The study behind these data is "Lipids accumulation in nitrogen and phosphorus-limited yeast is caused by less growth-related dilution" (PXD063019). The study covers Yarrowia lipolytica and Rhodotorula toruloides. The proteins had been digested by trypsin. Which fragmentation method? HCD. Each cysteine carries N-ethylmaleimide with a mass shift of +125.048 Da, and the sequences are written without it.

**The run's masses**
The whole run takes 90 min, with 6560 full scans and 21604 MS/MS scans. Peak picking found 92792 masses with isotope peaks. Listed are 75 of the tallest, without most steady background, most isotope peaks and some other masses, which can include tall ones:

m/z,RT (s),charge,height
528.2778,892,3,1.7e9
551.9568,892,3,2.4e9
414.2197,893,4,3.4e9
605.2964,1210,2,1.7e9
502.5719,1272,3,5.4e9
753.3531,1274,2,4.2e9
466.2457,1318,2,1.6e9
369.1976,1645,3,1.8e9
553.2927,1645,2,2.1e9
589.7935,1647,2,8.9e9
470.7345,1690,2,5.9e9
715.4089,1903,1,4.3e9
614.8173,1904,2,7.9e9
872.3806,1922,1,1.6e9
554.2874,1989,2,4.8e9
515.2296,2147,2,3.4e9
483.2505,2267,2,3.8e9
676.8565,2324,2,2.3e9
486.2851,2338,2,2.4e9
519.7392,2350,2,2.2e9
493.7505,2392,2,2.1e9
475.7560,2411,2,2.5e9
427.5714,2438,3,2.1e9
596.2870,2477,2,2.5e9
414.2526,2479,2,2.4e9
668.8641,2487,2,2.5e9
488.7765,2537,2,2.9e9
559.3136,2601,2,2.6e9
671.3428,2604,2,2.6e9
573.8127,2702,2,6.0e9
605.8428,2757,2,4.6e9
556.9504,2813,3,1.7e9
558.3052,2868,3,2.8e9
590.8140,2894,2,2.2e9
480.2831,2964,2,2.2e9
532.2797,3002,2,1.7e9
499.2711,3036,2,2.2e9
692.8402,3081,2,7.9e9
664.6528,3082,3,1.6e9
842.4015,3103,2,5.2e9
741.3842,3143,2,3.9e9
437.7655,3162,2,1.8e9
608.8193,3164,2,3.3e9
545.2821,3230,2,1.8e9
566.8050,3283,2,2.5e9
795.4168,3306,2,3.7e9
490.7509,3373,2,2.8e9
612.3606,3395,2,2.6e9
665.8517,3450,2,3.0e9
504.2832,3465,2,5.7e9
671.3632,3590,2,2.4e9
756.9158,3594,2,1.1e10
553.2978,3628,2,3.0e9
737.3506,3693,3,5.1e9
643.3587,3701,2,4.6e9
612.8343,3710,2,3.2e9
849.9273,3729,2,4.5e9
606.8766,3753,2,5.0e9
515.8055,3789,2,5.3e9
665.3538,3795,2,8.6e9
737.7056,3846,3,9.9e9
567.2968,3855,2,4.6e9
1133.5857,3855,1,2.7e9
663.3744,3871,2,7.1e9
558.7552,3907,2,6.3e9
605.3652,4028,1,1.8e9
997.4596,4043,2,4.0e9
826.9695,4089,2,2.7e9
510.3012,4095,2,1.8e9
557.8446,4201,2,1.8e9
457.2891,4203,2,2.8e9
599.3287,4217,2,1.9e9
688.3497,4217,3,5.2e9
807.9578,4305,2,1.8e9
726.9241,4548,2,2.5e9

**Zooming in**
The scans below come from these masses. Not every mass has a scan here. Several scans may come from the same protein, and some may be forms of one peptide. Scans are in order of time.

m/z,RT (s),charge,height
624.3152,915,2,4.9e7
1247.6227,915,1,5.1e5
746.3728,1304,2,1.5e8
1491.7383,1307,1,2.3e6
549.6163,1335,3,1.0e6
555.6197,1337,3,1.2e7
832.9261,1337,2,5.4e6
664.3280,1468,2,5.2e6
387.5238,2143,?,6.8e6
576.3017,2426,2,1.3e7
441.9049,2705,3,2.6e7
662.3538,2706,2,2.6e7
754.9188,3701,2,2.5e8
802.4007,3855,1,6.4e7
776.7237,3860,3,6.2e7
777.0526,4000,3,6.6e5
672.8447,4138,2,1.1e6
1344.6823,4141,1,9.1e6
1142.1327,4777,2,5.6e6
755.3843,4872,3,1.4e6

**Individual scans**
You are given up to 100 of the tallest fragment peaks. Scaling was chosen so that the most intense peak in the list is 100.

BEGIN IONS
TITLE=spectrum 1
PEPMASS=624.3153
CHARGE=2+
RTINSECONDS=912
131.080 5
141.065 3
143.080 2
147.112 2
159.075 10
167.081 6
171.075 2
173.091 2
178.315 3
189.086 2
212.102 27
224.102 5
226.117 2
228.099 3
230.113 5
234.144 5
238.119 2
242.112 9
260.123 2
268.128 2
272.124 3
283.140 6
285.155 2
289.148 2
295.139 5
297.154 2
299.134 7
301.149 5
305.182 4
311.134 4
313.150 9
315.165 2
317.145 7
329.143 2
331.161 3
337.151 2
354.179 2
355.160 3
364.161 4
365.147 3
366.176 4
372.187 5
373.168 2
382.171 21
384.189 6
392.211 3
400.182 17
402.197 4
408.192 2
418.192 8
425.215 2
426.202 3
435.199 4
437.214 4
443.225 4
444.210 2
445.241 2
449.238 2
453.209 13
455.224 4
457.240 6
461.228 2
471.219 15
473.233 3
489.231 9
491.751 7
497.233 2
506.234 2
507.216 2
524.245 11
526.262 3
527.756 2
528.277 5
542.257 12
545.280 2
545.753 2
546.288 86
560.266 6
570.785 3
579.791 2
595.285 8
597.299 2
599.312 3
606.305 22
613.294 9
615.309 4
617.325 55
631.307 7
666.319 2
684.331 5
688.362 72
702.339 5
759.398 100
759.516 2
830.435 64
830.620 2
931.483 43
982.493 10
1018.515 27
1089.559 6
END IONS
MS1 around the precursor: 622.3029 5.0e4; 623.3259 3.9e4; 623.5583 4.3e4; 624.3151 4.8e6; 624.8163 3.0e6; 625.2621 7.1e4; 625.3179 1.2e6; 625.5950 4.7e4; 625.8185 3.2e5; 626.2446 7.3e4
Putative peptide: ASASTAAAAPGSASK 99%
What each peak is: 147.11 y1, 234.14 y2, 305.18 y3, 392.21 y4, 449.24 y5, 546.29 y6, 617.33 y7, 688.36 y8, 759.40 y9, 830.44 y10, 931.48 y11, 1018.52 y12, 1089.56 y13, 545.28 y13(2+), 159.08 b2, 230.11 b3, 317.15 b4, 418.19 b5, 489.23 b6, 560.27 b7, 631.31 b8, 702.34 b9, 528.28 y6-18, 599.31 y7-18, 457.24 y11-18(2+), 579.79 y14-18(2+), 141.07 b2-18, 212.10 b3-18, 299.13 b4-18, 400.18 b5-18, 471.22 b6-18, 542.26 b7-18, 613.29 b8-18, 684.33 b9-18, 131.08 a2, 289.15 a4, 615.31 p-18(2+), 143.08 internal-AA, 171.08 internal-ST-18, 173.09 internal-TA, 189.09 internal-ST, 224.10 internal-PGS-18, 226.12 internal-APG, 242.11 internal-PGS, 260.12 internal-AST, 285.16 internal-AAAA, 297.15 internal-AAPG, 313.15 internal-APGS, 315.17 internal-TAAA, 331.16 internal-ASTA

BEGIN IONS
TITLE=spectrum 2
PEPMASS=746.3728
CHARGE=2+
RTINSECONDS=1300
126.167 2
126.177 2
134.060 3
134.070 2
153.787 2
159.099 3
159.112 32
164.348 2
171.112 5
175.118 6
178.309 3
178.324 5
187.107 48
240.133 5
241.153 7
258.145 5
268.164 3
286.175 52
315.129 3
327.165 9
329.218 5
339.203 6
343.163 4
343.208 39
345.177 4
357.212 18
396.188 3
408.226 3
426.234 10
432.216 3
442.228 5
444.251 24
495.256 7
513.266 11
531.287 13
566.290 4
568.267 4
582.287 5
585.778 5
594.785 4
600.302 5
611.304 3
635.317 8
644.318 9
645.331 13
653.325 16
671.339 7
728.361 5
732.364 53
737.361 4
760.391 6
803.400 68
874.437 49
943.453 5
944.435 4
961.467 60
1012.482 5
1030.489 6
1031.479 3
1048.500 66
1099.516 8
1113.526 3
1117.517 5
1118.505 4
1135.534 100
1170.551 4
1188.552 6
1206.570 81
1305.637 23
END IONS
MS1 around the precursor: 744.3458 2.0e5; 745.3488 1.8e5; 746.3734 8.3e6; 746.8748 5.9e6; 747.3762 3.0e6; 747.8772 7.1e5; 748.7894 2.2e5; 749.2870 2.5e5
Putative peptide: SVVASSSAASNSTPAR 99%
What each peak is: 175.12 y1, 343.21 y3, 645.33 y6, 732.36 y7, 803.40 y8, 874.44 y9, 1135.53 y12, 568.27 y12(2+), 1206.57 y13, 1305.64 y14, 653.33 y14(2+), 187.11 b2, 286.18 b3, 357.21 b4, 444.25 b5, 531.29 b6, 760.39 b9, 961.47 b11, 1048.50 b12, 1117.52 y12-18, 1118.51 y12-17, 1188.55 y13-18, 594.79 y13-18(2+), 644.32 y14-18(2+), 268.16 b3-18, 339.20 b4-18, 426.23 b5-18, 513.27 b6-18, 600.30 b7-18, 671.34 b8-18, 943.45 b11-18, 944.44 b11-17, 1030.49 b12-18, 1031.48 b12-17, 159.11 a2, 329.22 a4, 737.36 p-18(2+), 171.11 internal-VA, 240.13 internal-VAS-18, 258.15 internal-VAS, 345.18 internal-VASS

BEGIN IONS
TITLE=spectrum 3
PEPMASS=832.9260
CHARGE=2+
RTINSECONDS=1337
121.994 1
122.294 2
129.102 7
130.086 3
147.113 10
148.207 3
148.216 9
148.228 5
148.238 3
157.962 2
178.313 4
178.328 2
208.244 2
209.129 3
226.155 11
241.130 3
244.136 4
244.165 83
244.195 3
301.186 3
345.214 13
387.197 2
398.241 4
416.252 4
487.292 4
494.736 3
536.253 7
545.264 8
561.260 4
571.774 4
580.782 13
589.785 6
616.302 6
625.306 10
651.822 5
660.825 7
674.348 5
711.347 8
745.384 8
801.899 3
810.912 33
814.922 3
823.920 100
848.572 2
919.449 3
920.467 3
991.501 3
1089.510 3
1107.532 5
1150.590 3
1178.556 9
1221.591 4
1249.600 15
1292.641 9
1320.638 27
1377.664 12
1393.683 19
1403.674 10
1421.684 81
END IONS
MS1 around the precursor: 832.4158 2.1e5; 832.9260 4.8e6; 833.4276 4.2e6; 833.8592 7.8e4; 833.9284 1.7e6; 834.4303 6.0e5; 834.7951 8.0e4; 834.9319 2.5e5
Putative peptide: TRESSIASSSTAAATPK 99%
What each peak is: 147.11 y1, 244.17 y2, 345.21 y3, 416.25 y4, 487.29 y5, 920.47 y10, 991.50 y11, 387.20 b3, 561.26 b5, 674.35 b6, 745.38 b7, 919.45 b9, 1107.53 b11, 1178.56 b12, 589.79 b12(2+), 1249.60 b13, 625.31 b13(2+), 1320.64 b14, 660.83 b14(2+), 1421.68 b15, 711.35 b15(2+), 129.10 y1-18, 130.09 y1-17, 226.16 y2-18, 398.24 y4-18, 241.13 b2-17, 494.74 b10-18(2+), 1089.51 b11-18, 545.26 b11-18(2+), 580.78 b12-18(2+), 616.30 b13-18(2+), 651.82 b14-18(2+), 1403.67 b15-18, 1292.64 a14, 1393.68 a15, 823.92 p-18(2+)

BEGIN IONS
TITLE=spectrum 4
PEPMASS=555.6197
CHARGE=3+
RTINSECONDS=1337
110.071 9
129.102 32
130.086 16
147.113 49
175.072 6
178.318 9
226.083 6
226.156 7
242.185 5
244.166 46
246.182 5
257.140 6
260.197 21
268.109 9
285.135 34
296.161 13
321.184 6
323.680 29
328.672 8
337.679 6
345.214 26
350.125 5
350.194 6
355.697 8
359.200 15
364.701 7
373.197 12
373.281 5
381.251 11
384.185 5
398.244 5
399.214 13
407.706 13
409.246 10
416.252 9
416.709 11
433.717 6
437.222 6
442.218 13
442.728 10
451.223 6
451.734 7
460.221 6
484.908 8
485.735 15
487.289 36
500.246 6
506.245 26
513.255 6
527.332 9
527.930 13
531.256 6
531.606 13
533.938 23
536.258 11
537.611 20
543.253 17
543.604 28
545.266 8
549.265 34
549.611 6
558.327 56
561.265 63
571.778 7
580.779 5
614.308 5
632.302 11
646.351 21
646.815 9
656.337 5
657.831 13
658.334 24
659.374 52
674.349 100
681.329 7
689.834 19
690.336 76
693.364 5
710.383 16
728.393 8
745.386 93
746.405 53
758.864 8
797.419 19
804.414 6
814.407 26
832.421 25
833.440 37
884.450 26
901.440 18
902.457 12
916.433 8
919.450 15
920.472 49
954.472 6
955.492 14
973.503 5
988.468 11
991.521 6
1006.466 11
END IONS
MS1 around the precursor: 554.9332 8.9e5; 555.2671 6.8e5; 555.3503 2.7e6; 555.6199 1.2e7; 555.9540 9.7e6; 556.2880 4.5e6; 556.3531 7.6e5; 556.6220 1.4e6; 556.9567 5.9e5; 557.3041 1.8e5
Same neutral mass as scan 3, at another charge and at about the same time. Shared peaks include scan 3's b7, b9, y1, y2, y3, y4, y5 and y10.
Putative peptide: TRESSIASSSTAAATPK 99%
What each peak is: 147.11 y1, 244.17 y2, 345.21 y3, 416.25 y4, 487.29 y5, 558.33 y6, 659.37 y7, 746.41 y8, 833.44 y9, 920.47 y10, 561.27 b5, 674.35 b6, 337.68 b6(2+), 745.39 b7, 373.20 b7(2+), 832.42 b8, 416.71 b8(2+), 919.45 b9, 129.10 y1-18, 130.09 y1-17, 226.16 y2-18, 398.24 y4-18, 321.18 y7-18(2+), 728.39 y8-18, 364.70 y8-18(2+), 902.46 y10-18, 451.73 y10-18(2+), 973.50 y11-18, 543.25 b5-18, 656.34 b6-18, 328.67 b6-18(2+), 814.41 b8-18, 407.71 b8-18(2+), 901.44 b9-18, 451.22 b9-18(2+), 988.47 b10-18, 545.27 b11-18(2+), 580.78 b12-18(2+), 646.35 a6, 549.61 p-18(3+), 175.07 internal-SS

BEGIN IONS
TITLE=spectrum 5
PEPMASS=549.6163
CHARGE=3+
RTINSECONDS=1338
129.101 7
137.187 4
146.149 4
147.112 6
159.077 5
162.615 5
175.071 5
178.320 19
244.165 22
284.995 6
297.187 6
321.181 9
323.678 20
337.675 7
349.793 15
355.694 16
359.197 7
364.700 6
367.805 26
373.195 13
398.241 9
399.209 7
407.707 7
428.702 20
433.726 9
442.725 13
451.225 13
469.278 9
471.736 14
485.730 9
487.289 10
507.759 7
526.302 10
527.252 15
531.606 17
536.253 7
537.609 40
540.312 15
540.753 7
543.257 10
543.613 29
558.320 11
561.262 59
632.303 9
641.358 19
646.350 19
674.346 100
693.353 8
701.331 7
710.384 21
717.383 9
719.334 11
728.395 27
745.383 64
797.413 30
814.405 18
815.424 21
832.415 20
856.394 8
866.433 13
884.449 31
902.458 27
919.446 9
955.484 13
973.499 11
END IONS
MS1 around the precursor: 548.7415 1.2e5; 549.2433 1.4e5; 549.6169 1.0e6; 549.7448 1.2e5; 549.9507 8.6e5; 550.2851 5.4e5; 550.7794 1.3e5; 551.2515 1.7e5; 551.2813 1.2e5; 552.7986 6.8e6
Putative peptide: not identified

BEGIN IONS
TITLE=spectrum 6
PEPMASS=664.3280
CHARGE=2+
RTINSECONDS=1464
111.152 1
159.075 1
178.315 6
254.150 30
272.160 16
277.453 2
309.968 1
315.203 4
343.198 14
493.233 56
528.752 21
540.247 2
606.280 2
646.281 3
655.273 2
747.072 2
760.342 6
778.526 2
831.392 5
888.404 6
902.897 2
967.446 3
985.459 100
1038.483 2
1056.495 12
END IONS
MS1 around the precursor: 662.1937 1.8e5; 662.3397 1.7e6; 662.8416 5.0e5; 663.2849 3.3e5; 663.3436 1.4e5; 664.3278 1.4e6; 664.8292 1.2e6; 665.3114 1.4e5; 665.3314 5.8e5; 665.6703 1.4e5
Putative peptide: ASIAPGAGQEDSPK 90%
What each peak is: 760.34 y7, 831.39 y8, 888.40 y9, 985.46 y10, 493.23 y10(2+), 1056.50 y11, 528.75 y11(2+), 159.08 b2, 272.16 b3, 343.20 b4, 967.45 y10-18, 1038.48 y11-18, 254.15 b3-18, 315.20 a4

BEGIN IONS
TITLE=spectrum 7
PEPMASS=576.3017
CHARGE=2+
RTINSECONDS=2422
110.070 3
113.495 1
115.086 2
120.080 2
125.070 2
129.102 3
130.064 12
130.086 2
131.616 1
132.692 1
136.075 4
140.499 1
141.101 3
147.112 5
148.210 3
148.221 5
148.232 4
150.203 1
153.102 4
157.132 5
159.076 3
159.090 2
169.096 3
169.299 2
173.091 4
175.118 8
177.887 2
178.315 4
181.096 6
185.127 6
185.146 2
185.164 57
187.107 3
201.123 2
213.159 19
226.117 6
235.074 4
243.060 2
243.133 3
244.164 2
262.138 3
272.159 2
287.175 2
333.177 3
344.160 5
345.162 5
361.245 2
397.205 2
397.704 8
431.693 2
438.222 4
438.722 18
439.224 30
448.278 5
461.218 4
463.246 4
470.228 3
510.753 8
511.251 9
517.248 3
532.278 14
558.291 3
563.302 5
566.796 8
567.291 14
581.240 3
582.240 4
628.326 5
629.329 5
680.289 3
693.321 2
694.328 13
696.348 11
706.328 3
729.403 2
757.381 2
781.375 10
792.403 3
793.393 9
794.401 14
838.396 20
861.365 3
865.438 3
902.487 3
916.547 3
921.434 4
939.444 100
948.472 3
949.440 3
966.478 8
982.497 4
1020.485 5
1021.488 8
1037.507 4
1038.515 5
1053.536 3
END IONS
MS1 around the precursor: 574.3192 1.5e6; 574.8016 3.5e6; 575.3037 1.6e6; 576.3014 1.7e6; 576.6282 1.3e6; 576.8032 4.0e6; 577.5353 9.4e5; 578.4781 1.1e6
Putative peptide: LVTGSMDSTLK 98%
What each peak is: 147.11 y1, 361.25 y3, 448.28 y4, 563.30 y5, 781.38 y7, 838.40 y8, 939.44 y9, 470.23 y9(2+), 1038.52 y10, 213.16 b2, 129.10 y1-18, 130.09 y1-17, 921.43 y9-18, 461.22 y9-18(2+), 1021.49 y10-17, 510.75 y10-18(2+), 511.25 y10-17(2+), 185.16 a2, 567.29 p-18(2+), 159.08 internal-TG, 201.12 internal-VT

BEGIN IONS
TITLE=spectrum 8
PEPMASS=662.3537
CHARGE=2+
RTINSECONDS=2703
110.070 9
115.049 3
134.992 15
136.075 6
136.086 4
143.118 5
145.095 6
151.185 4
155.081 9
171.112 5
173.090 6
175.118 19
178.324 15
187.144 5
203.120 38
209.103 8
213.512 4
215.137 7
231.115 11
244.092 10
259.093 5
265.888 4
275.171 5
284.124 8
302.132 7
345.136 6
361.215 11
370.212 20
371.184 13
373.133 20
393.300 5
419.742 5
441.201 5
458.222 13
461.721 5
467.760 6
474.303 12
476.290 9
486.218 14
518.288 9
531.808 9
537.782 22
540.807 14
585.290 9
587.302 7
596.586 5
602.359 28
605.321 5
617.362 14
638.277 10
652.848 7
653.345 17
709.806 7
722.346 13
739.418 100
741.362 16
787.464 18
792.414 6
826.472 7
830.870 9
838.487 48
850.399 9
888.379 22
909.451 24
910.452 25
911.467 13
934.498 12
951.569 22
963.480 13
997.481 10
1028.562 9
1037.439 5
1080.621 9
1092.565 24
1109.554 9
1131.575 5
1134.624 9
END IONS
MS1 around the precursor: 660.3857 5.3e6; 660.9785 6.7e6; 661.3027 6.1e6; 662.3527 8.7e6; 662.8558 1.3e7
Putative peptide: GGEELVHQLSVR 99%
What each peak is: 175.12 y1, 361.22 y3, 474.30 y4, 602.36 y5, 739.42 y6, 370.21 y6(2+), 838.49 y7, 419.74 y7(2+), 951.57 y8, 476.29 y8(2+), 1080.62 y9, 540.81 y9(2+), 605.32 y10(2+), 115.05 b2, 244.09 b3, 373.13 b4, 486.22 b5, 585.29 b6, 722.35 b7, 850.40 b8, 963.48 b9, 531.81 y9-18(2+), 1131.58 b11-18, 345.14 a4, 458.22 a5, 653.35 p-18(2+), 259.09 internal-EE, 110.07 imm H

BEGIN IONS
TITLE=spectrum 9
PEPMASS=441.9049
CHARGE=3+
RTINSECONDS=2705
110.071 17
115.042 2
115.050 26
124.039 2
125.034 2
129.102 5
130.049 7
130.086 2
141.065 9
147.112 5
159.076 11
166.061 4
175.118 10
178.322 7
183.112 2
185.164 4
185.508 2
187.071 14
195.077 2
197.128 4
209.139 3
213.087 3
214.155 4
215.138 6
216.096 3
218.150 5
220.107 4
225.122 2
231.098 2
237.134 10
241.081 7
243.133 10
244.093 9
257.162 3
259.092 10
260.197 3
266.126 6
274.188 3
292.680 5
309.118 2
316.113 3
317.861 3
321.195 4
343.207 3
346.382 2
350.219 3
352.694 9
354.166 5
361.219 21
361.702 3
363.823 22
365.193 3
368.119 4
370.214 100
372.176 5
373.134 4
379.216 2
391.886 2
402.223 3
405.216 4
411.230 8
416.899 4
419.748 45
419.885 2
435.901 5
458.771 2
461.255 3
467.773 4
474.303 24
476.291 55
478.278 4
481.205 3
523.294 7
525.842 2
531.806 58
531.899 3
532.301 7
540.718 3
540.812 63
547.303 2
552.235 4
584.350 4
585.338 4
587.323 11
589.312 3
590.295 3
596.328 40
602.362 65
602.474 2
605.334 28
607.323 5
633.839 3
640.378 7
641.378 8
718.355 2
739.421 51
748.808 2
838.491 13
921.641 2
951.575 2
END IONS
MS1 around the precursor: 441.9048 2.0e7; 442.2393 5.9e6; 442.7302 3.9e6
Same neutral mass as scan 8, at another charge and at about the same time. Recurring here: scan 8's y6, y6(2+), y7, y7(2+), y8, y8(2+), y9(2+) and y10(2+).
Putative peptide: GGEELVHQLSVR 99%
What each peak is: 175.12 y1, 274.19 y2, 361.22 y3, 474.30 y4, 602.36 y5, 739.42 y6, 370.21 y6(2+), 838.49 y7, 419.75 y7(2+), 951.58 y8, 476.29 y8(2+), 540.81 y9(2+), 605.33 y10(2+), 633.84 y11(2+), 115.05 b2, 244.09 b3, 373.13 b4, 257.16 y2-17, 343.21 y3-18, 584.35 y5-18, 585.34 y5-17, 292.68 y5-18(2+), 361.70 y6-17(2+), 467.77 y8-17(2+), 531.81 y9-18(2+), 532.30 y9-17(2+), 596.33 y10-18(2+), 216.10 a3, 435.90 p-18(3+), 159.08 internal-GE-28, 187.07 internal-GE, 209.14 internal-VH-28, 215.14 internal-EL-28, 225.12 internal-EL-18, 231.10 internal-EE-28, 237.13 internal-VH, 241.08 internal-EE-18, 243.13 internal-EL, 259.09 internal-EE, 266.13 internal-HQ, 316.11 internal-GEE, 350.22 internal-LVH, 354.17 internal-EEL-18, 365.19 internal-VHQ, 372.18 internal-EEL, 478.28 internal-LVHQ, 110.07 imm H

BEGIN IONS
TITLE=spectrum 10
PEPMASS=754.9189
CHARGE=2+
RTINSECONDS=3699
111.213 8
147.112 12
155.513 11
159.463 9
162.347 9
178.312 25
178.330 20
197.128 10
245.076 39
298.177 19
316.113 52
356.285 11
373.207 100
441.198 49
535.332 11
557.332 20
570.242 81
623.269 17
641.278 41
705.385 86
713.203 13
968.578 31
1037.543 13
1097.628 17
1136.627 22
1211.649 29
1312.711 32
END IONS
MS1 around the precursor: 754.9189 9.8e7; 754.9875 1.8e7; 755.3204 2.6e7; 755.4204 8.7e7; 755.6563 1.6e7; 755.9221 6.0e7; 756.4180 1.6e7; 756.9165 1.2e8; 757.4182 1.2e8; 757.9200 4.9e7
Putative peptide: VPTNEGLQIALPEK 99%
What each peak is: 147.11 y1, 373.21 y3, 557.33 y5, 968.58 y9, 1097.63 y10, 1211.65 y11, 1312.71 y12, 705.39 y13(2+), 197.13 b2, 298.18 b3, 1136.63 b11

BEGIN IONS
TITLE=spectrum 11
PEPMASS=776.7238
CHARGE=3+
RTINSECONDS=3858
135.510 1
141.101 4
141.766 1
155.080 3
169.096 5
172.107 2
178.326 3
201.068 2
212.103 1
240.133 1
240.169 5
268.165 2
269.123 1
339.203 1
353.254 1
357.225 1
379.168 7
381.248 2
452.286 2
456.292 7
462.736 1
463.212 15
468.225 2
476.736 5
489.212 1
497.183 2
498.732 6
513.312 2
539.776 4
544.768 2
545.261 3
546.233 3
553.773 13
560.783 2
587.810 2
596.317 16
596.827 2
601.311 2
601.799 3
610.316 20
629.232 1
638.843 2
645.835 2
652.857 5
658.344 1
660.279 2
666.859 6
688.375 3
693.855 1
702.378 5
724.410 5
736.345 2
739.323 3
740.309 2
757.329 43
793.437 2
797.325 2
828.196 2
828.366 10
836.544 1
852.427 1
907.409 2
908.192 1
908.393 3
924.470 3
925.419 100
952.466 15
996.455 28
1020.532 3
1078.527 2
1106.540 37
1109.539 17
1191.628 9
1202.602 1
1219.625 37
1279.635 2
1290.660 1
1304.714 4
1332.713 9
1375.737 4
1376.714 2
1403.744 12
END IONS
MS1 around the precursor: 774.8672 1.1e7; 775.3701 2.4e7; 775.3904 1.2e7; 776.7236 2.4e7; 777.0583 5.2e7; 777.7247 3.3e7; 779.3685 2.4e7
Putative peptide: SRLVGPNCPGIIAPAPNGGGCK 99%
What each peak is: 489.21 y4, 546.23 y5, 660.28 y6, 757.33 y7, 379.17 y7(2+), 828.37 y8, 925.42 y9, 463.21 y9(2+), 996.46 y10, 498.73 y10(2+), 1109.54 y11, 1279.64 y13, 357.23 b3, 456.29 b4, 513.31 b5, 724.41 b7, 952.47 b8, 476.74 b8(2+), 1106.54 b10, 553.77 b10(2+), 1219.63 b11, 610.32 b11(2+), 1332.71 b12, 666.86 b12(2+), 1403.74 b13, 702.38 b13(2+), 740.31 y7-17, 908.39 y9-17, 468.23 b8-17(2+), 544.77 b10-18(2+), 545.26 b10-17(2+), 1202.60 b11-17, 601.31 b11-18(2+), 601.80 b11-17(2+), 658.34 b12-17(2+), 924.47 a8, 1191.63 a11, 1304.71 a12, 141.10 internal-AP-28, 155.08 internal-GP, 169.10 internal-AP, 212.10 internal-PN, 240.13 internal-APA, 268.17 internal-PGI, 269.12 internal-GPN, 381.25 internal-PGII, 452.29 internal-PGIIA, 497.18 internal-GPNC

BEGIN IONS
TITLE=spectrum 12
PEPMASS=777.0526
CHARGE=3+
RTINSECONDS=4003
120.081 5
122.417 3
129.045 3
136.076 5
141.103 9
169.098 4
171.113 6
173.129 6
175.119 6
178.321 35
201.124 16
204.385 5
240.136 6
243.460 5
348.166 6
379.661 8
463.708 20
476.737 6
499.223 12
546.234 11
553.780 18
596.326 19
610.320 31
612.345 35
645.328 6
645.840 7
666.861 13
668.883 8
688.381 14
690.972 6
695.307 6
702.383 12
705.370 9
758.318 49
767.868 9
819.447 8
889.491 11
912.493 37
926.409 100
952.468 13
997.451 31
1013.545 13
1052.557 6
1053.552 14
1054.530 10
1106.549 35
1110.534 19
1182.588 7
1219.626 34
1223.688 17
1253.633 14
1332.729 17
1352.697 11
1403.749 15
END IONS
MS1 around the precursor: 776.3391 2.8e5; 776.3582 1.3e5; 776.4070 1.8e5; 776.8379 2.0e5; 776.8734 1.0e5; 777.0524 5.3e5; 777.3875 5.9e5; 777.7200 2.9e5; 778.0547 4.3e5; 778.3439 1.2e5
Relative to scan 11, the neutral mass is about 0.99 Da heavier. Shared peaks include that scan's b10(2+), b11, b11(2+), b12, b12(2+), b13, b13(2+) and y5. Moved by the same mass, divided by the ion's charge: that scan's y7 to 758.32, y7(2+) to 379.66, y9 to 926.41, y9(2+) to 463.71, y10 to 997.45.
Putative peptide: SRLVGPNCPGIIAPAPN[+0.9840]GGGCK 85%
What each peak is: 546.23 y5, 758.32 y7, 379.66 y7(2+), 926.41 y9, 463.71 y9(2+), 997.45 y10, 499.22 y10(2+), 1110.53 y11, 952.47 b8, 476.74 b8(2+), 1106.55 b10, 553.78 b10(2+), 1219.63 b11, 610.32 b11(2+), 1332.73 b12, 666.86 b12(2+), 1403.75 b13, 702.38 b13(2+), 141.10 internal-AP-28, 169.10 internal-AP, 171.11 internal-GI, 240.14 internal-APA

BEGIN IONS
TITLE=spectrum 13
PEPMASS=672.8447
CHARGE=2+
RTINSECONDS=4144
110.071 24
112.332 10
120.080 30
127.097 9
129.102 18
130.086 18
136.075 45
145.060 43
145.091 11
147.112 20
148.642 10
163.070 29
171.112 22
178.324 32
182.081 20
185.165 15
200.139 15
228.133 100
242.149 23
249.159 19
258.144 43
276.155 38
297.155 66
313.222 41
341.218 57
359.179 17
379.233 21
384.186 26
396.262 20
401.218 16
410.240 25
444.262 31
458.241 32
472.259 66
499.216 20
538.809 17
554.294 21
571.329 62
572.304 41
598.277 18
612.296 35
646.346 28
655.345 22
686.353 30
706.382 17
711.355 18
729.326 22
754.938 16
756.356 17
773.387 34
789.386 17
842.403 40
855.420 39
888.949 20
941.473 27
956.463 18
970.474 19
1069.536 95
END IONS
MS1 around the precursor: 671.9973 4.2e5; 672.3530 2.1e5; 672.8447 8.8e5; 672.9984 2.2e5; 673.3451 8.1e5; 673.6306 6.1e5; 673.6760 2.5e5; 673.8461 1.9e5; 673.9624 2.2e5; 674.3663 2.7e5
Putative peptide: AGVIMVDSPAQLGS 99%
What each peak is: 163.07 y2, 276.16 y3, 572.30 y6, 228.13 b3, 341.22 b4, 472.26 b5, 571.33 b6, 686.35 b7, 773.39 b8, 941.47 b10, 1069.54 b11, 145.06 y2-18, 258.14 y3-18, 554.29 y6-18, 756.36 y8-18, 855.42 y9-18, 200.14 a3, 313.22 a4, 444.26 a5, 171.11 internal-LG, 242.15 internal-QL, 297.16 internal-PAQ, 384.19 internal-SPAQ, 410.24 internal-PAQL

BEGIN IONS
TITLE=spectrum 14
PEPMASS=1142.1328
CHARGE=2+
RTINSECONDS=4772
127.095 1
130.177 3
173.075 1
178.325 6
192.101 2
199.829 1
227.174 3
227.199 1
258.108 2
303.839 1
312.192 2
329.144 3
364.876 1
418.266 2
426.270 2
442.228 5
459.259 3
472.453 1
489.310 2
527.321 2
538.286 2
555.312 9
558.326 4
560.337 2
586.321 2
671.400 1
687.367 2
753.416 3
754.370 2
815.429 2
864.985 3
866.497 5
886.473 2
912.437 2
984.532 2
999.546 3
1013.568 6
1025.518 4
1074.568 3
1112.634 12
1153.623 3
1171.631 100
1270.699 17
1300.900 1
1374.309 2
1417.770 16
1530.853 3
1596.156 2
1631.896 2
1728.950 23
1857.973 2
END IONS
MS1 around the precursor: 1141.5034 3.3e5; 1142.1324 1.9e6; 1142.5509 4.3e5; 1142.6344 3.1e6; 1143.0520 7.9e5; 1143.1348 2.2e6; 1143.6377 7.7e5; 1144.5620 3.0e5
Putative peptide: LLAQEPTLFVPPSSTAAAASAIK 99%
What each peak is: 418.27 y4, 489.31 y5, 560.34 y6, 1074.57 y12, 1171.63 y13, 586.32 y13(2+), 1270.70 y14, 1417.77 y15, 1530.85 y16, 1631.90 y17, 1728.95 y18, 864.99 y18(2+), 1857.97 y19, 227.17 b2, 426.27 b4, 555.31 b5, 753.42 b7, 866.50 b8, 1013.57 b9, 1112.63 b10, 1153.62 y13-18, 984.53 y20-18(2+), 538.29 b5-17, 527.32 a5, 258.11 internal-QE, 312.19 internal-PTL, 329.14 internal-AQE, 442.23 internal-LAQE, 459.26 internal-PTLF, 558.33 internal-PTLFV

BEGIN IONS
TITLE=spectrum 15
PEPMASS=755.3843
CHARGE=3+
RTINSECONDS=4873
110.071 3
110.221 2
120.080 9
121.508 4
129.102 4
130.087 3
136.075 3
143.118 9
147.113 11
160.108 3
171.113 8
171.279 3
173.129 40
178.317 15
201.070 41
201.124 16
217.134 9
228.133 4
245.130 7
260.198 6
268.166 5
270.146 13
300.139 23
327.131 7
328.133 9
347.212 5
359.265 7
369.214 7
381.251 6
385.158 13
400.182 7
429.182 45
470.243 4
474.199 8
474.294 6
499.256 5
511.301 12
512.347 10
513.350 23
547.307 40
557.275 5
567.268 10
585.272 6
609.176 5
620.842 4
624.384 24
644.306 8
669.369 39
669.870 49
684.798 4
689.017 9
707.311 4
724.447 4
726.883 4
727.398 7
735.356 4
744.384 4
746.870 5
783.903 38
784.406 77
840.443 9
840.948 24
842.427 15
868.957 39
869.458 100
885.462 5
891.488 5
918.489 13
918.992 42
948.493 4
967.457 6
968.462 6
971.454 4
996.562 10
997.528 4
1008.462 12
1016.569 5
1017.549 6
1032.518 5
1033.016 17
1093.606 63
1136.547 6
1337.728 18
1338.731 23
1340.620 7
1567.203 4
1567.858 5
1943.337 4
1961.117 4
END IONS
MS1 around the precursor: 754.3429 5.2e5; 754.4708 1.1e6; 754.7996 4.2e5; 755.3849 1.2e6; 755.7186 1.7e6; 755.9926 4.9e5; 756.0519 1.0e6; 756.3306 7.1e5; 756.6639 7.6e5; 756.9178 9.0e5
Putative peptide: SLCVGIGGDPFPGSQHIDVLK 99%
What each peak is: 147.11 y1, 260.20 y2, 359.27 y3, 474.29 y4, 724.45 y6, 996.56 y9, 1093.61 y10, 547.31 y10(2+), 620.84 y11(2+), 1337.73 y12, 669.37 y12(2+), 726.88 y13(2+), 783.90 y15(2+), 840.44 y16(2+), 868.96 y17(2+), 918.49 y18(2+), 1032.52 y19(2+), 201.12 b2, 429.18 b3, 585.27 b5, 129.10 y1-18, 130.09 y1-17, 746.87 y14-17(2+), 567.27 b5-18, 173.13 a2, 557.28 a5, 228.13 internal-GIG, 327.13 internal-GGDP, 385.16 internal-CVG, 110.07 imm H, 120.08 imm F, 669.87 y12(2+) M+1, 1338.73 y12 M+1

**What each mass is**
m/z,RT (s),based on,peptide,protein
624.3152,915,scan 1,ASASTAAAAPGSASK,Citrate synthase (A0A0K3CQ20)
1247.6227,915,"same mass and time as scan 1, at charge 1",ASASTAAAAPGSASK,Citrate synthase (A0A0K3CQ20)
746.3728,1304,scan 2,SVVASSSAASNSTPAR,Citrate synthase (A0A0K3CQ20)
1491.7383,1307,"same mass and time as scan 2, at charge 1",SVVASSSAASNSTPAR,Citrate synthase (A0A0K3CQ20)
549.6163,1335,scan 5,unknown,-
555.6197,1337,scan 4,TRESSIASSSTAAATPK,Citrate synthase (A0A0K3CQ20)
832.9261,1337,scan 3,TRESSIASSSTAAATPK,Citrate synthase (A0A0K3CQ20)
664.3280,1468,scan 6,ASIAPGAGQEDSPK,Citrate synthase (A0A0K3CQ20)
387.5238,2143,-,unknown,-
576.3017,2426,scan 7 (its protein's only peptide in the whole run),LVTGSMDSTLK,Sulfur metabolite repression control protein (A0A511KE92) (rests on one peptide)
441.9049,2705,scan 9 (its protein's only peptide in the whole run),GGEELVHQLSVR,ABC transporter transmembrane region 2-domain containing protein (A0A0K3CLL2) (rests on one peptide)
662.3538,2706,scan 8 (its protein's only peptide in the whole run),GGEELVHQLSVR,ABC transporter transmembrane region 2-domain containing protein (A0A0K3CLL2) (rests on one peptide)
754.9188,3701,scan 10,VPTNEGLQIALPEK,Putative nucleus protein (A0A0K3CMQ2)
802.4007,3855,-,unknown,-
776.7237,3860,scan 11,SRLVGPNCPGIIAPAPNGGGCK,"Succinate--CoA ligase [ADP-forming] subunit alpha, mitochondrial (A0A511KFG5)"
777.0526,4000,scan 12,SRLVGPNCPGIIAPAPN[+0.9840]GGGCK,"Succinate--CoA ligase [ADP-forming] subunit alpha, mitochondrial (A0A511KFG5)"
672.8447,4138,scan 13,AGVIMVDSPAQLGS,"Succinate--CoA ligase [ADP-forming] subunit alpha, mitochondrial (A0A511KFG5)"
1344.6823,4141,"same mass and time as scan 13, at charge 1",AGVIMVDSPAQLGS,"Succinate--CoA ligase [ADP-forming] subunit alpha, mitochondrial (A0A511KFG5)"
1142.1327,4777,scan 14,LLAQEPTLFVPPSSTAAAASAIK,Putative nucleus protein (A0A0K3CMQ2)
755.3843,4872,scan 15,SLCVGIGGDPFPGSQHIDVLK,"Succinate--CoA ligase [ADP-forming] subunit alpha, mitochondrial (A0A511KFG5)"

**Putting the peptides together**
- Scans 1, 2, 3, 4 and 6: 4 peptides of Citrate synthase (FGENESH: predicted gene_15.240, A0A0K3CQ20). These scans cover residues 1172-1188, 1193-1206, 1394-1409 and 1468-1482 of its 1563 residues.
- Scans 10 and 14: 2 peptides of Putative nucleus protein (FGENESH: predicted gene_15.81, A0A0K3CMQ2). These scans cover residues 64-86 and 160-173 of its 648 residues.
- Scans 11, 12, 13 and 15: 3 peptides of Succinate--CoA ligase [ADP-forming] subunit alpha, mitochondrial (Rt10032_c07g3128, A0A511KFG5). These scans cover residues 330-351, 390-410 and 488-501 of its 513 residues.